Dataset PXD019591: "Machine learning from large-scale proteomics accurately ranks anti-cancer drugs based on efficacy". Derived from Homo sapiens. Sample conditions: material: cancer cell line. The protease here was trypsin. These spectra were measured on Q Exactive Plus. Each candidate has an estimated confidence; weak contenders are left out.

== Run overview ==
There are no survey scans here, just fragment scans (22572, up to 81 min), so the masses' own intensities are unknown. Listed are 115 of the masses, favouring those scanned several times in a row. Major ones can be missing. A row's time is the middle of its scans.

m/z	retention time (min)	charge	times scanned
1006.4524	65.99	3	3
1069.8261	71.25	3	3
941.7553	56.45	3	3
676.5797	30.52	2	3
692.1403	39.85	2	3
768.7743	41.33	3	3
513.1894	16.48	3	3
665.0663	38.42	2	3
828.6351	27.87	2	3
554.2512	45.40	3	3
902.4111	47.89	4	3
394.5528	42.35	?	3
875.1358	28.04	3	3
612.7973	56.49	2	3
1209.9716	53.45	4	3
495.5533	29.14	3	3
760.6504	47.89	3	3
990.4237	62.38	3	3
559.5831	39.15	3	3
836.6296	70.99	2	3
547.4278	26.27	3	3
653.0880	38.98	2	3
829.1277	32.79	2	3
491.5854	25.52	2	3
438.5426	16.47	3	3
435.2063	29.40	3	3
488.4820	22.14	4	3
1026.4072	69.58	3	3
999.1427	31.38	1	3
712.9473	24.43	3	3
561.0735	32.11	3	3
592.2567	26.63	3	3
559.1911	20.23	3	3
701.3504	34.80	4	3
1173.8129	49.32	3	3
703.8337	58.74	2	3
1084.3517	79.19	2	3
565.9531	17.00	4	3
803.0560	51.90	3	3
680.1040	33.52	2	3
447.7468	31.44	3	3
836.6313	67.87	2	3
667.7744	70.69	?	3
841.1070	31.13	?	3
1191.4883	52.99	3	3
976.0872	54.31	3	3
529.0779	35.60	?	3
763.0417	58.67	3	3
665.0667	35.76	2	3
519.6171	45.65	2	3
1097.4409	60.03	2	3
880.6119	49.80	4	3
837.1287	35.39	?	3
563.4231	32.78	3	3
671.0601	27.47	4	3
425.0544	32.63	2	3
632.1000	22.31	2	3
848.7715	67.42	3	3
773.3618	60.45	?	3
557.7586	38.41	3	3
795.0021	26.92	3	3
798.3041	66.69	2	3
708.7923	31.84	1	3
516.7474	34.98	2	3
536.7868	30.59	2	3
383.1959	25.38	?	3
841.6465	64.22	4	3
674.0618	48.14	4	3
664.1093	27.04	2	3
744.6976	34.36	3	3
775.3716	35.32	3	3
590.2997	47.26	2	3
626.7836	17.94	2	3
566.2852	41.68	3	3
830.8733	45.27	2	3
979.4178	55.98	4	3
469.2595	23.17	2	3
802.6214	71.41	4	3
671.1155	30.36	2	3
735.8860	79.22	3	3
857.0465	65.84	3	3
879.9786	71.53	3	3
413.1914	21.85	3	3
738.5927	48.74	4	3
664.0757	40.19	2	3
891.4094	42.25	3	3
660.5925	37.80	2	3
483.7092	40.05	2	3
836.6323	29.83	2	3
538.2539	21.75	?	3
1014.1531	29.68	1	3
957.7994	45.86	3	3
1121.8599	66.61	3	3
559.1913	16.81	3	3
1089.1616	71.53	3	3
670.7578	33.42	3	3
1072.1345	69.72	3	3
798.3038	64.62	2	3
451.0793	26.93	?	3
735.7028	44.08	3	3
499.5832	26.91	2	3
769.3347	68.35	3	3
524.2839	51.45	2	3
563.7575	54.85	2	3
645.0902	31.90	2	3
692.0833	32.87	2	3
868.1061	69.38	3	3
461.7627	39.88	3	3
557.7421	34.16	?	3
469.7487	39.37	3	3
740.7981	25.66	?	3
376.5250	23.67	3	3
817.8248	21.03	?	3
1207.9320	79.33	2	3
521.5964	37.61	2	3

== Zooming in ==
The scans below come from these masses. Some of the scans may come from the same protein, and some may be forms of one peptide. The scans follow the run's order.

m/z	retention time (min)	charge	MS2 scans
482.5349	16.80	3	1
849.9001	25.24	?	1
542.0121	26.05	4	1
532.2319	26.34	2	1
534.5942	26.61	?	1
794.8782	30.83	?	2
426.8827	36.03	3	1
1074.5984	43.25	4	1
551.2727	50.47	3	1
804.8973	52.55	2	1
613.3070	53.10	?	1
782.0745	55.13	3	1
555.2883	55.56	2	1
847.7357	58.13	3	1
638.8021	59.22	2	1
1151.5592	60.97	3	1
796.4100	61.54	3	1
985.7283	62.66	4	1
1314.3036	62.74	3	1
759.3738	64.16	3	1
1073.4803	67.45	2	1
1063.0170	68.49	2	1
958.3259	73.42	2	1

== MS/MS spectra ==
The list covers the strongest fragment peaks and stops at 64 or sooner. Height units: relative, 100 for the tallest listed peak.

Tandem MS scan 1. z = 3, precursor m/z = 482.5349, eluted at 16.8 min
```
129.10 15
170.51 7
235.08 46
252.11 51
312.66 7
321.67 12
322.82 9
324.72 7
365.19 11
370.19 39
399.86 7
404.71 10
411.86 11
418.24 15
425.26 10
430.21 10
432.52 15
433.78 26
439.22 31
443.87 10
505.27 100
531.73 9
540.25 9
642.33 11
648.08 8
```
Identified fragments: 418.24 (y4), 505.27 (y5), 642.33 (y6), 321.67 (y6^2), 370.19 (y7^2), 252.11 (b2), 312.66 (y6-18^2), 404.71 (y8-98^2), 235.08 (b2-17)
Potential peptides:
#1 NHNSSS[Phospho]PHSGVSR | 80%
#2 NHNS[Phospho]SSPHSGVSR | 10%
#3 NHNSS[Phospho]SPHSGVSR | 10%
Same sequence; the site is what is uncertain.
From: Mitogen-activated protein kinase kinase kinase 3 (MAP3K3, Q99759)

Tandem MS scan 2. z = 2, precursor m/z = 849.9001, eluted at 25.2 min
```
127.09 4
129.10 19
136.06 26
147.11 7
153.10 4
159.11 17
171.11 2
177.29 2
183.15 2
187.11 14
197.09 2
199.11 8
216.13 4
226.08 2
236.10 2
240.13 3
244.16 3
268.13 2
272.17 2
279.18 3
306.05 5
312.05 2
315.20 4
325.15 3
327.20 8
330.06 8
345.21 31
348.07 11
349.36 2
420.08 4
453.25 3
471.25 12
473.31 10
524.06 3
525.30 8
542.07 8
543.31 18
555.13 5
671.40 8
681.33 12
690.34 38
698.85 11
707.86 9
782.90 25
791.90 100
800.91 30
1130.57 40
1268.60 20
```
Identified fragments: 147.11 (y1), 345.21 (y3), 543.31 (y5), 1130.57 (y11), 216.13 (b2), 315.20 (b3), 129.10 (y1-18), 327.20 (y3-18), 525.30 (y5-18), 199.11 (b2-17), 471.25 (b5-98), 800.91 (precursor-98^2)
Potential peptides:
#1 KSVSS[Phospho]PTSSNTPTPTK | 70%
#2 KSVS[Phospho]SPTSSNTPTPTK | 15%
Same sequence; the site is what is uncertain.
From: Cytospin-B (SPECC1, Q5M775)

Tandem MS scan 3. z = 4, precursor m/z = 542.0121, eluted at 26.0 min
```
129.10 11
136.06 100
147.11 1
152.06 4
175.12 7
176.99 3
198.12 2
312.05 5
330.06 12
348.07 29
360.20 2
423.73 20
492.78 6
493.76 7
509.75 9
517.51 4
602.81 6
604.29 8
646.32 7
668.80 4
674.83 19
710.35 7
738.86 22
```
Identified fragments: 175.12 (y1), 423.73 (y7^2), 509.75 (y9^2), 602.81 (y11^2), 646.32 (y12^2), 674.83 (y13^2), 710.35 (y14^2), 738.86 (y15^2), 129.10 (b2^2), 360.20 (b7-98^2), 517.51 (precursor-98^4)
Potential peptides:
#1 KKS[Phospho]QHGAGSSVGDASRPPYR | 90%
From: Breakpoint cluster region protein (BCR, P11274)

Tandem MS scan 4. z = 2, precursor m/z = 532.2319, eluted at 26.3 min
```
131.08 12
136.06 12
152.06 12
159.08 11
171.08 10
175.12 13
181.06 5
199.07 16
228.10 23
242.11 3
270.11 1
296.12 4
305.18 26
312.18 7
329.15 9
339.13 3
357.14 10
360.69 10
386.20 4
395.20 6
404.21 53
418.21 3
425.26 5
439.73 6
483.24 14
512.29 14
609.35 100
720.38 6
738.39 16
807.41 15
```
Identified fragments: 175.12 (y1), 312.18 (y2), 425.26 (y3), 512.29 (y4), 609.35 (y5), 305.18 (y5^2), 738.39 (y6), 159.08 (b2), 720.38 (y6-18), 360.69 (y6-18^2), 807.41 (y7-98), 404.21 (y7-98^2), 439.73 (y8-98^2), 228.10 (b3-98), 357.14 (b4-98), 131.08 (a2), 483.24 (precursor-98^2)
Potential peptides:
#1 SAS[Phospho]EPSLHR | 99%
From: RAF proto-oncogene serine/threonine-protein kinase (RAF1, P04049) (or a close relative)

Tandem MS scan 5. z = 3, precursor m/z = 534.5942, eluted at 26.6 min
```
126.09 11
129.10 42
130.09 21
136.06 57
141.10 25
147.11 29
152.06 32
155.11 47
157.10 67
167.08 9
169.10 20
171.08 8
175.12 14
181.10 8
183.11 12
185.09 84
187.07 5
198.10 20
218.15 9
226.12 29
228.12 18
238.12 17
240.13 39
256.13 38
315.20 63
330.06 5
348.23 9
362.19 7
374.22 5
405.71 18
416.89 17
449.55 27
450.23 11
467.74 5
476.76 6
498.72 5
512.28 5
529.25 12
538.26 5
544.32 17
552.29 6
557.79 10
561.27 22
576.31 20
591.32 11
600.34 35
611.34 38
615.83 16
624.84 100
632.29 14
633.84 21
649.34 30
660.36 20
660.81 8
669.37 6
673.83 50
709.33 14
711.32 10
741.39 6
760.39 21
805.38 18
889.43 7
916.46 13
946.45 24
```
Identified fragments: 147.11 (y1), 218.15 (y2), 315.20 (y3), 600.34 (y6), 561.27 (y10^2), 673.83 (y13^2), 449.55 (y13^3), 185.09 (b2), 256.13 (b3), 129.10 (y1-18), 130.09 (y1-17), 512.28 (y10-98^2), 576.31 (y12-98^2), 624.84 (y13-98^2), 660.36 (y14-98^2), 167.08 (b2-18), 238.12 (b3-18), 157.10 (a2), 141.10 (PA-28 internal), 169.10 (PA internal), 226.12 (APG internal)
Potential peptides:
#1 SPAPGAPTRS[Phospho]PSTPAK | 85%
#2 SPAPGAPT[Phospho]RSPSTPAK | 10%
Same sequence; the site is what is uncertain.
From: Myb-binding protein 1A (MYBBP1A, Q9BQG0)

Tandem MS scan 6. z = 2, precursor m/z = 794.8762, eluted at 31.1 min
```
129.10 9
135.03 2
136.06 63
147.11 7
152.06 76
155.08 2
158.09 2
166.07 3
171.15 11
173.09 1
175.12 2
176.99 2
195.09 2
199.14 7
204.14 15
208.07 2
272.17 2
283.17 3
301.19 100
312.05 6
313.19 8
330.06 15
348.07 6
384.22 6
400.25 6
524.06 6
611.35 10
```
Identified fragments: 147.11 (y1), 204.14 (y2), 301.19 (y3), 400.25 (y4), 611.35 (y6), 199.14 (b2), 313.19 (b3), 384.22 (b4), 129.10 (y1-18), 283.17 (y3-18), 171.15 (a2), 155.08 (PG internal)
Potential peptides:
#1 VVNANQNAS[Phospho]PNVPGK | 99%
From: MAX gene-associated protein (MGA, Q8IWI9)

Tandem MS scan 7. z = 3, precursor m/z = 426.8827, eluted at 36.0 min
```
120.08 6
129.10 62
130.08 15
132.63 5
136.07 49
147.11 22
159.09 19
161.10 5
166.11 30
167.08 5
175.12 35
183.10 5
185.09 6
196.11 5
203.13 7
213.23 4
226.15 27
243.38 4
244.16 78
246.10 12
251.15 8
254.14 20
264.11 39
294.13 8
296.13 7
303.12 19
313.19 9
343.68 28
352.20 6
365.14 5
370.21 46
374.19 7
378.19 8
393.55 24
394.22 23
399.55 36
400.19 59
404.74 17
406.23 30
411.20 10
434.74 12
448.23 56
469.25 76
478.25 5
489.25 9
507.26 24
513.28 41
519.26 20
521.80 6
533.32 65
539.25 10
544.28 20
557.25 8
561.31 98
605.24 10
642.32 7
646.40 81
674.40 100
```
Identified fragments: 147.11 (y1), 244.16 (y2), 605.24 (y5), 303.12 (y5^2), 196.11 (b3^2), 448.23 (b4), 561.31 (b5), 674.40 (b6), 406.23 (b7^2), 434.74 (b8^2), 129.10 (y1-18), 130.08 (y1-17), 226.15 (y2-18), 313.19 (y3-98), 370.21 (y4-98), 507.26 (y5-98), 254.14 (y5-98^2), 544.28 (b5-17), 469.25 (b9-98^2), 533.32 (a5), 646.40 (a6), 394.22 (precursor-98^3), 251.15 (LH internal), 120.08 (immonium F)
Potential peptides:
#1 RFSGLLHGS[Phospho]PK | 99%
From: Proline-serine-threonine phosphatase-interacting protein 1 (PSTPIP1, O43586)

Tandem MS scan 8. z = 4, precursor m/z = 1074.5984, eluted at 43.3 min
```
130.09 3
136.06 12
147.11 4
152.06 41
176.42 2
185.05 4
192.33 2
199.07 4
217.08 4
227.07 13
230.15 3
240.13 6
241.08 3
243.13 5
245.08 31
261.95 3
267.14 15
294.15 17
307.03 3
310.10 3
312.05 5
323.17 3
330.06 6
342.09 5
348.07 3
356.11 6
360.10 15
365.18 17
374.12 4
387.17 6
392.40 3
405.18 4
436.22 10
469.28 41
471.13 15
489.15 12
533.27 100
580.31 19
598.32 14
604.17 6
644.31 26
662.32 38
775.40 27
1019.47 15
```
Identified fragments: 147.11 (y1), 294.15 (y2), 365.18 (y3), 436.22 (y4), 533.27 (y5), 267.14 (y5^2), 662.32 (y6), 775.40 (y7), 1019.47 (y9), 130.09 (y1-17), 469.28 (y5-64), 598.32 (y6-64), 644.31 (y6-18), 240.13 (b2-18), 230.15 (a2), 217.08 (ED-28 internal), 227.07 (ED-18 internal), 243.13 (EI internal), 245.08 (ED internal), 342.09 (EDD-18 internal), 356.11 (DEE-18 internal), 360.10 (EDD internal), 374.12 (DEE internal)
Potential peptides:
#1 KEDS[Phospho]DEEEDDDS[Phospho]EEDEEDDEDEDEDEDEIEPAAM[Oxidation]K | 60%
#2 none of these | 40%
From: Nucleolin (NCL, P19338), if the peptide is right

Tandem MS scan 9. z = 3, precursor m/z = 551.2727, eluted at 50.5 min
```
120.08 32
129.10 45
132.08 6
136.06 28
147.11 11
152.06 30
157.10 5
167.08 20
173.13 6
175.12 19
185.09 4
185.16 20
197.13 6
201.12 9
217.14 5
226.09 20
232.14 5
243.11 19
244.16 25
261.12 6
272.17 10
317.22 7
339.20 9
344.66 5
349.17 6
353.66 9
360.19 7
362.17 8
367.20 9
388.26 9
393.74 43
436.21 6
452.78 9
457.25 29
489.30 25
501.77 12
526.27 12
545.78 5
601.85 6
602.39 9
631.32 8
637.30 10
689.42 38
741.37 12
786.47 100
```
Identified fragments: 147.11 (y1), 317.22 (y3), 388.26 (y4), 489.30 (y5), 602.39 (y6), 689.42 (y7), 786.47 (y8), 393.74 (y8^2), 243.11 (b2), 129.10 (y1-18)
Potential peptides:
#1 NQS[Phospho]LGQSAPSLTAGLK | 70%
#2 NQSLGQS[Phospho]APSLTAGLK | 25%
Same sequence; the site is what is uncertain.
From: Microtubule-associated serine/threonine-protein kinase 2 (MAST2, Q6P0Q8)

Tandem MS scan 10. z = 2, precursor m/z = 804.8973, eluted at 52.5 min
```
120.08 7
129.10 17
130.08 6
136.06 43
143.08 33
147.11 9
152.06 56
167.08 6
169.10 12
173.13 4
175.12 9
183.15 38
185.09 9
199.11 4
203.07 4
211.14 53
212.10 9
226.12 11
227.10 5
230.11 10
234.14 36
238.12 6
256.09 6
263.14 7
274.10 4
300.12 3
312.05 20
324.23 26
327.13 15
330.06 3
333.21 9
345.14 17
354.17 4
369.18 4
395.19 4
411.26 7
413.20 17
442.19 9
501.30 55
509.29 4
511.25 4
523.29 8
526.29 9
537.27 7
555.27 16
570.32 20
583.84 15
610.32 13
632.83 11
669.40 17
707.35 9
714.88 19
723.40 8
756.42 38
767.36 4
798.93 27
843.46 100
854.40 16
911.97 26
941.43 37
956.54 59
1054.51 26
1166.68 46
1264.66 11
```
Identified fragments: 147.11 (y1), 234.14 (y2), 333.21 (y3), 501.30 (y5), 767.36 (y7), 854.40 (y8), 941.43 (y9), 1054.51 (y10), 1264.66 (y12), 632.83 (y12^2), 143.08 (b2), 230.11 (b3), 345.14 (b4), 442.19 (b5), 555.27 (b6), 129.10 (y1-18), 130.08 (y1-17), 570.32 (y6-98), 669.40 (y7-98), 756.42 (y8-98), 843.46 (y9-98), 956.54 (y10-98), 1166.68 (y12-98), 583.84 (y12-98^2), 212.10 (b3-18), 327.13 (b4-18), 537.27 (b6-18), 169.10 (PA internal), 183.15 (PL-28 internal), 203.07 (SD internal), 211.14 (PL internal), 256.09 (ASD-18 internal), 274.10 (ASD internal), 300.12 (SDP internal), 324.23 (PLL internal), 411.26 (PLLS internal), 413.20 (SDPL internal)
Potential peptides:
#1 AASDPLLSSVS[Phospho]PAVSK | 99%
From: Transcription factor E3 (TFE3, P19532)

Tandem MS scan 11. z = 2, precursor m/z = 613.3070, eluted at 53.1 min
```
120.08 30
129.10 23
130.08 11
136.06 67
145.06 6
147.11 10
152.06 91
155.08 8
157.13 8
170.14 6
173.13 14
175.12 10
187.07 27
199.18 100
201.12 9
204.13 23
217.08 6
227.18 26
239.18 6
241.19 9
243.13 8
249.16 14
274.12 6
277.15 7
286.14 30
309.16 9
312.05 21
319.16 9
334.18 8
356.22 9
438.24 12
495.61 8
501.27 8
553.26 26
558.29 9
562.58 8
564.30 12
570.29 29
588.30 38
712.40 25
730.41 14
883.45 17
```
Identified fragments: 147.11 (y1), 204.13 (y2), 319.16 (y3), 227.18 (b2), 356.22 (b3), 129.10 (y1-18), 130.08 (y1-17), 501.27 (y5-98), 588.30 (y6-98), 199.18 (a2), 286.14 (LDG internal)
Potential peptides:
#1 LLEAISS[Phospho]LDGK | 85%
#2 LLEAIS[Phospho]SLDGK | 15%
Same sequence; the site is what is uncertain.
From: U3 small nucleolar RNA-associated protein 14 homolog A (UTP14A, Q9BVJ6)

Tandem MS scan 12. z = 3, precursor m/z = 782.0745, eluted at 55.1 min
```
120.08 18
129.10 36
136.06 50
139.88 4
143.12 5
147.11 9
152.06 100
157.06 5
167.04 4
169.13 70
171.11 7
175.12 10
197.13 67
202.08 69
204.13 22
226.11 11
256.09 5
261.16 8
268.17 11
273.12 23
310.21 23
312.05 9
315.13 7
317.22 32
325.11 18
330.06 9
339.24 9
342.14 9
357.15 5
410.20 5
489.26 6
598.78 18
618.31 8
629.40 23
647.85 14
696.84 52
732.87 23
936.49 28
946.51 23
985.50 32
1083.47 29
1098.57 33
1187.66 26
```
Identified fragments: 147.11 (y1), 261.16 (y2), 489.26 (y4), 618.31 (y5), 946.51 (y8), 1187.66 (y10), 936.49 (y16^2), 202.08 (b2), 273.12 (b3), 129.10 (y1-18), 256.09 (b3-17), 342.14 (b4-18), 357.15 (NNQ internal)
Potential peptides:
#1 SNASLTNNQNLIQSLKEDLNK | 90%
From: Nucleoprotein TPR (TPR, P12270)

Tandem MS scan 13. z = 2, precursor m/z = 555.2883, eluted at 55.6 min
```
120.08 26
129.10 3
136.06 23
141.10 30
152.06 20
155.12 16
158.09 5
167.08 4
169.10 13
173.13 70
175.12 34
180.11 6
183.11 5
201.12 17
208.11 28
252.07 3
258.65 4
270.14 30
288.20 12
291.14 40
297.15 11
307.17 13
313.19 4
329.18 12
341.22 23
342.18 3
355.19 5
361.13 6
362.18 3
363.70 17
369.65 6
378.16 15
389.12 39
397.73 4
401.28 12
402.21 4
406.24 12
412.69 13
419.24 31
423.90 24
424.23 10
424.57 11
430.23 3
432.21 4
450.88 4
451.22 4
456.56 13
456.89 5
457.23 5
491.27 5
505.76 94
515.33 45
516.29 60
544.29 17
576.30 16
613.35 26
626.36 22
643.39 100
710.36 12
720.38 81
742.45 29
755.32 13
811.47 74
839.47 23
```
Identified fragments: 175.12 (y1), 288.20 (y2), 401.28 (y3), 515.33 (y4), 643.39 (y5), 742.45 (y6), 201.12 (b2), 158.09 (y1-17), 626.36 (y5-17), 811.47 (y7-98), 406.24 (y7-98^2), 183.11 (b2-18), 270.14 (b3-98), 173.13 (a2), 341.22 (NLI internal), 342.18 (VQN internal)
Potential peptides:
#1 SLS[Phospho]VQNLIR | 99%
From: Potassium voltage-gated channel subfamily KQT member 5 (KCNQ5, Q9NR82)

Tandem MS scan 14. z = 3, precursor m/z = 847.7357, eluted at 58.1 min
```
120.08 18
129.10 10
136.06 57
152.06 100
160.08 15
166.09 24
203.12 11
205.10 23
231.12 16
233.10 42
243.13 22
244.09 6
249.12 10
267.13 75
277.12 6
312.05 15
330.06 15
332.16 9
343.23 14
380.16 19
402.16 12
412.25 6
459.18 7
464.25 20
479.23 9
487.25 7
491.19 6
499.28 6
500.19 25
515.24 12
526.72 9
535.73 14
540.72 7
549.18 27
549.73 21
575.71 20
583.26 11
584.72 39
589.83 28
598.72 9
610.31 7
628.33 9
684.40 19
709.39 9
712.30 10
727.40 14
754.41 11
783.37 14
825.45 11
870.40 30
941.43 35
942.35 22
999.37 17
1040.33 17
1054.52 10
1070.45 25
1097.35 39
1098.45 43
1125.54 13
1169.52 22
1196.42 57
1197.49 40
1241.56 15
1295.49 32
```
Identified fragments: 343.23 (y3), 783.37 (y7), 870.40 (y8), 941.43 (y9), 1054.52 (y10), 1125.54 (y11), 402.16 (b4), 515.24 (b5), 628.33 (b6), 727.40 (b7), 129.10 (y1-18), 412.25 (y4-98), 499.28 (y5-98), 610.31 (b6-18), 709.39 (b7-18), 487.25 (a5)
Potential peptides:
#1 TDQGILVTNQDAC[Carbamidomethyl]ALASSVSS[Phospho]PVK | 75%
#2 TDQGILVTNQDAC[Carbamidomethyl]ALASSVS[Phospho]SPVK | 10%
#3 none of these | 15%
Same sequence; the site is what is uncertain.
From: MAX gene-associated protein (MGA, Q8IWI9)

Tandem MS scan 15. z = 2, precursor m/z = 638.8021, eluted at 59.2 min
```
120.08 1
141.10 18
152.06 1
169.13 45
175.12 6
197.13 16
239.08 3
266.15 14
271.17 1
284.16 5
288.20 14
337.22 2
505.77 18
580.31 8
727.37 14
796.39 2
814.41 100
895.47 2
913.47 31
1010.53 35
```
Identified fragments: 175.12 (y1), 288.20 (y2), 580.31 (y4), 727.37 (y5), 814.41 (y6), 913.47 (y7), 1010.53 (y8), 505.77 (y8^2), 271.17 (y2-17), 796.39 (y6-18), 895.47 (y7-18), 266.15 (b3-98), 239.08 (a2), 169.13 (VP-28 internal), 197.13 (VP internal), 284.16 (PVS internal), 120.08 (immonium F)
Potential peptides:
#1 S[Phospho]VPVSFYEIR | 99%
From: Rho guanine nucleotide exchange factor 18 (ARHGEF18, Q6ZSZ5)

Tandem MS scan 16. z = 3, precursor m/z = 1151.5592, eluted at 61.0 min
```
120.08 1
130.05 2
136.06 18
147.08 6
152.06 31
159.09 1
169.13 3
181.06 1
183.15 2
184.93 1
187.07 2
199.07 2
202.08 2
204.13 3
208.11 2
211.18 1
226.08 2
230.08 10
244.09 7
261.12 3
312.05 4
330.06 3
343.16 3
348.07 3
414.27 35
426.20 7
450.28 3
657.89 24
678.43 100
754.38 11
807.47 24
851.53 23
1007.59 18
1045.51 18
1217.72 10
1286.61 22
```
Identified fragments: 678.43 (y6), 807.47 (y7), 1007.59 (y9), 1217.72 (y11), 657.89 (y12^2), 187.07 (GE internal), 202.08 (SGG internal), 226.08 (GGE-18 internal), 244.09 (GGE internal), 450.28 (PPVR internal), 120.08 (immonium F)
Potential peptides:
#1 RGPLSQNGSFGPS[Phospho]PVSGGEC[Carbamidomethyl]SPPLTVEPPVRPL | 20%
#2 RGPLSQNGSFGPSPVSGGEC[Carbamidomethyl]S[Phospho]PPLTVEPPVRPL | 20%
#3 RGPLSQNGSFGPSPVS[Phospho]GGEC[Carbamidomethyl]SPPLTVEPPVRPL | 5%
#4 RGPLSQNGS[Phospho]FGPSPVSGGEC[Carbamidomethyl]SPPLTVEPPVRPL | 5%
#5 none of these | 50%
Same sequence; the site is what is uncertain.
From: Transport and Golgi organization protein 1 homolog (MIA3, Q5JRA6), if the peptide is right

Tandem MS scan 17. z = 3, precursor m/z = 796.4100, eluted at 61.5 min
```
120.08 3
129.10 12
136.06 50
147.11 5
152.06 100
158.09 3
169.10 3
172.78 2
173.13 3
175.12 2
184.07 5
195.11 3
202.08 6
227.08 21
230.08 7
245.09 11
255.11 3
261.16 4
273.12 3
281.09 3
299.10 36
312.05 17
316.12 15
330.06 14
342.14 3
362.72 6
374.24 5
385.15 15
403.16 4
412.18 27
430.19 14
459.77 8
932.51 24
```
Identified fragments: 147.11 (y1), 261.16 (y2), 374.24 (y3), 245.09 (b2), 316.12 (b3), 403.16 (b4), 129.10 (y1-18), 227.08 (b2-18), 299.10 (b3-17), 385.15 (b4-18), 255.11 (NAS-18 internal), 273.12 (NAS internal)
Potential peptides:
#1 [Carbamyl]-SNASLTNNQNLIQSLKEDLNK | 40%
#2 none of these | 60%
From: Nucleoprotein TPR (TPR, P12270), if the peptide is right

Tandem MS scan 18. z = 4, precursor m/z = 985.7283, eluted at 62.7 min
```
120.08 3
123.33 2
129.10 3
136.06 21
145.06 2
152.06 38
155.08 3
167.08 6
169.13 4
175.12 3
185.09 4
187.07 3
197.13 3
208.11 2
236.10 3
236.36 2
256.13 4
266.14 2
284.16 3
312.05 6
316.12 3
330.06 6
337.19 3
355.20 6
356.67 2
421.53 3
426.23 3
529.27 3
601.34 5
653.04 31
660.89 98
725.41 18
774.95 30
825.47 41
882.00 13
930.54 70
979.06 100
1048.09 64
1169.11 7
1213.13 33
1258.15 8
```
Identified fragments: 175.12 (y1), 660.89 (y12^2), 725.41 (y13^2), 774.95 (y14^2), 825.47 (y15^2), 882.00 (y16^2), 930.54 (y17^2), 979.06 (y18^2), 653.04 (y18^3), 155.08 (b2), 355.20 (b4), 337.19 (b4-18), 145.06 (SG internal), 167.08 (PS-18 internal), 169.13 (PV-28 internal), 185.09 (PS internal), 187.07 (GE internal), 197.13 (PV internal), 284.16 (SPV internal), 120.08 (immonium F)
Potential peptides:
#1 GPLSQN[Deamidated]GS[Phospho]FGPSPVSGGEC[Carbamidomethyl]SPPLTVEPPVRPLSATLNR | 75%
#2 none of these | 25%
From: Transport and Golgi organization protein 1 homolog (MIA3, Q5JRA6), if the peptide is right

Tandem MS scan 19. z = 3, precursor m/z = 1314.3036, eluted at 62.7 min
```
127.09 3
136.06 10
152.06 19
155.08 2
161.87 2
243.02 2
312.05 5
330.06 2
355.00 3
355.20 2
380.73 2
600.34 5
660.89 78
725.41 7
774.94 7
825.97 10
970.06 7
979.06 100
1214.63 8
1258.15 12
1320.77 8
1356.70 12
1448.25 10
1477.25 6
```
Identified fragments: 1320.77 (y12), 660.89 (y12^2), 725.41 (y13^2), 774.94 (y14^2), 979.06 (y18^2), 155.08 (b2), 355.20 (b4), 970.06 (y18-18^2), 1356.70 (y26-98^2), 1477.25 (y29-98^2), 127.09 (a2)
Potential peptides:
#1 GPLSQNGSFGPSPVSGGEC[Carbamidomethyl]S[Phospho]PPLTVEPPVRPLSATLNR isolated at M+2 | 35%
#2 GPLSQN[Deamidated]GS[Phospho]FGPSPVSGGEC[Carbamidomethyl]SPPLTVEPPVRPLSATLNR isolated at M+1 | 10%
#3 GPLSQNGSFGPSPVS[Phospho]GGEC[Carbamidomethyl]SPPLTVEPPVRPLSATLNR isolated at M+2 | 10%
#4 none of these | 45%
From: Transport and Golgi organization protein 1 homolog (MIA3, Q5JRA6), if the peptide is right

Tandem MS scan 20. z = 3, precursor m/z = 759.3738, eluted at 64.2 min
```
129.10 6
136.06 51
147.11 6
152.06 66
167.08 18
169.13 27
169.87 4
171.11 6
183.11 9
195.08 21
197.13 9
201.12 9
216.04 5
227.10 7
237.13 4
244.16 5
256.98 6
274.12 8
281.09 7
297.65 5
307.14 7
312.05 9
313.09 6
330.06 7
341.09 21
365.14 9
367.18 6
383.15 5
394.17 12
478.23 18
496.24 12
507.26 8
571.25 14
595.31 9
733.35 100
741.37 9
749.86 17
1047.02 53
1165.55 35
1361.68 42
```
Identified fragments: 147.11 (y1), 307.14 (y2), 394.17 (y3), 507.26 (y4), 733.35 (y6), 367.18 (y6^2), 1165.55 (y10), 1361.68 (y12), 749.86 (y13^2), 281.09 (b2), 129.10 (y1-18), 183.11 (b2-98)
Potential peptides:
#1 LS[Phospho]PTSLVHPVMSTLPELSC[Carbamidomethyl]K | 65%
#2 LSPTS[Phospho]LVHPVMSTLPELSC[Carbamidomethyl]K | 15%
#3 LSPT[Phospho]SLVHPVMSTLPELSC[Carbamidomethyl]K | 10%
Same sequence; the site is what is uncertain.
From: LIM domain-containing protein 1 (LIMD1, Q9UGP4)

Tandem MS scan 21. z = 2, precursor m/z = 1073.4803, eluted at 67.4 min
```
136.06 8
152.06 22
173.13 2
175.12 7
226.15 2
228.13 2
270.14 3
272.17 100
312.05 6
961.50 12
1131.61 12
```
Identified fragments: 175.12 (y1), 272.17 (y2), 961.50 (y8), 1131.61 (y10), 270.14 (b3-98)
Potential peptides:
#1 S[Phospho]LSTN[Deamidated]GENMGLAVQYLDPR | 75%
#2 S[Phospho]LSTNGEN[Deamidated]MGLAVQYLDPR | 10%
#3 none of these | 15%
From: Mitogen-activated protein kinase kinase kinase 3 (MAP3K3, Q99759)

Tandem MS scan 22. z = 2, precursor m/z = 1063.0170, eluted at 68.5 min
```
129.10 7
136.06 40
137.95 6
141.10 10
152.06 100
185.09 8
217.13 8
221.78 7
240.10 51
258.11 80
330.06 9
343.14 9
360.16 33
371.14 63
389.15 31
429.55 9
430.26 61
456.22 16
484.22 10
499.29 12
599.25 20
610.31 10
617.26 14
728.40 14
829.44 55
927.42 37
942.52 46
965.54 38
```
Identified fragments: 430.26 (y4), 927.42 (y8), 258.11 (b2), 389.15 (b3), 617.26 (b5), 129.10 (y1-18), 499.29 (y5-98), 728.40 (y7-98), 829.44 (y8-98), 942.52 (y9-98), 240.10 (b2-18), 371.14 (b3-18), 484.22 (b4-18), 599.25 (b5-18), 185.09 (PS internal), 360.16 (MID internal)
Potential peptides:
#1 EQMIDLQNLLTTQS[Phospho]PSVK | 90%
From: U3 small nucleolar RNA-associated protein 14 homolog A (UTP14A, Q9BVJ6)

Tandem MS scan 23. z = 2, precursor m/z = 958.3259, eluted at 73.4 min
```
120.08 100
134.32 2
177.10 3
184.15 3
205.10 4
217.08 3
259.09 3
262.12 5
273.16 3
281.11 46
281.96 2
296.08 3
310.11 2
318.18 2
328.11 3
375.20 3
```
Identified fragments: 281.11 (y2), 259.09 (b2), 328.11 (b3-98), 177.10 (GF-28 internal), 205.10 (GF internal), 217.08 (ES internal), 262.12 (GFG internal), 318.18 (FGL internal), 375.20 (GFGL internal), 120.08 (immonium F)
Potential peptides:
#1 EES[Phospho]EESDEDMGFGLFD | 35%
#2 EESEES[Phospho]DEDMGFGLFD | 25%
#3 none of these | 40%
Same sequence; the site is what is uncertain.
From: Large ribosomal subunit protein uL10 (RPLP0, P05388) (or a close relative), if the peptide is right

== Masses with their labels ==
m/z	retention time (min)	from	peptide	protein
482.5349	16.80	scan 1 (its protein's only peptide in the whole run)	NHNSSS[Phospho]PHSGVSR (site uncertain)	MAP3K3 (rests on one peptide)
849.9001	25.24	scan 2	KSVSS[Phospho]PTSSNTPTPTK (site uncertain)	SPECC1
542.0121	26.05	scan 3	KKS[Phospho]QHGAGSSVGDASRPPYR	BCR
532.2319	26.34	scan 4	SAS[Phospho]EPSLHR	RAF1 (or a close relative)
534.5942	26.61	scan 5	SPAPGAPTRS[Phospho]PSTPAK (site uncertain)	MYBBP1A
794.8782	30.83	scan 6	VVNANQNAS[Phospho]PNVPGK	MGA
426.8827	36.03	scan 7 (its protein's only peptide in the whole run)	RFSGLLHGS[Phospho]PK	PSTPIP1 (rests on one peptide)
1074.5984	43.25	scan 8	KEDS[Phospho]DEEEDDDS[Phospho]EEDEEDDEDEDEDEDEIEPAAM[Oxidation]K (uncertain)	NCL, if the peptide is right
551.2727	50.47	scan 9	NQS[Phospho]LGQSAPSLTAGLK (site uncertain)	MAST2
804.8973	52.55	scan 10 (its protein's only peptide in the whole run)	AASDPLLSSVS[Phospho]PAVSK	TFE3 (rests on one peptide)
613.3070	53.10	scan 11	LLEAISS[Phospho]LDGK (site uncertain)	UTP14A
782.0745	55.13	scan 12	SNASLTNNQNLIQSLKEDLNK	TPR
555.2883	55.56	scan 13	SLS[Phospho]VQNLIR	KCNQ5
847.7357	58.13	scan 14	TDQGILVTNQDAC[Carbamidomethyl]ALASSVSS[Phospho]PVK (site uncertain)	MGA
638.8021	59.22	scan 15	S[Phospho]VPVSFYEIR	ARHGEF18
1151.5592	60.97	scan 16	RGPLSQNGSFGPS[Phospho]PVSGGEC[Carbamidomethyl]SPPLTVEPPVRPL (only a guess)	MIA3, if the peptide is right
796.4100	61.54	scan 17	[Carbamyl]-SNASLTNNQNLIQSLKEDLNK (only a guess)	TPR, if the peptide is right
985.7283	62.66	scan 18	GPLSQN[Deamidated]GS[Phospho]FGPSPVSGGEC[Carbamidomethyl]SPPLTVEPPVRPLSATLNR (uncertain)	MIA3, if the peptide is right
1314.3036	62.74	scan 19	GPLSQNGSFGPSPVSGGEC[Carbamidomethyl]S[Phospho]PPLTVEPPVRPLSATLNR isolated at M+2 (only a guess)	MIA3, if the peptide is right
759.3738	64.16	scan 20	LS[Phospho]PTSLVHPVMSTLPELSC[Carbamidomethyl]K (site uncertain)	LIMD1
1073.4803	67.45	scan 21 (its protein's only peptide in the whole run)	S[Phospho]LSTN[Deamidated]GENMGLAVQYLDPR (uncertain)	MAP3K3 (rests on one peptide)
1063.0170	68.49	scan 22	EQMIDLQNLLTTQS[Phospho]PSVK	UTP14A
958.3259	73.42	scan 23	EES[Phospho]EESDEDMGFGLFD (only a guess)	RPLP0 (or a close relative), if the peptide is right

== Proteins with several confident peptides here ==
- Scans 1 and 21: 2 peptides of Mitogen-activated protein kinase kinase kinase 3 (MAP3K3, Q99759). These scans cover residues 126-138 and 314-332 of its 626 residues.
- Scans 6 and 14: 2 peptides of MAX gene-associated protein (MGA, Q8IWI9). These scans cover residues 36-59 and 599-613 of its 3065 residues.
- Scans 11 and 22: 2 peptides of U3 small nucleolar RNA-associated protein 14 homolog A (UTP14A, Q9BVJ6). These scans cover residues 46-56 and 556-573 of its 771 residues.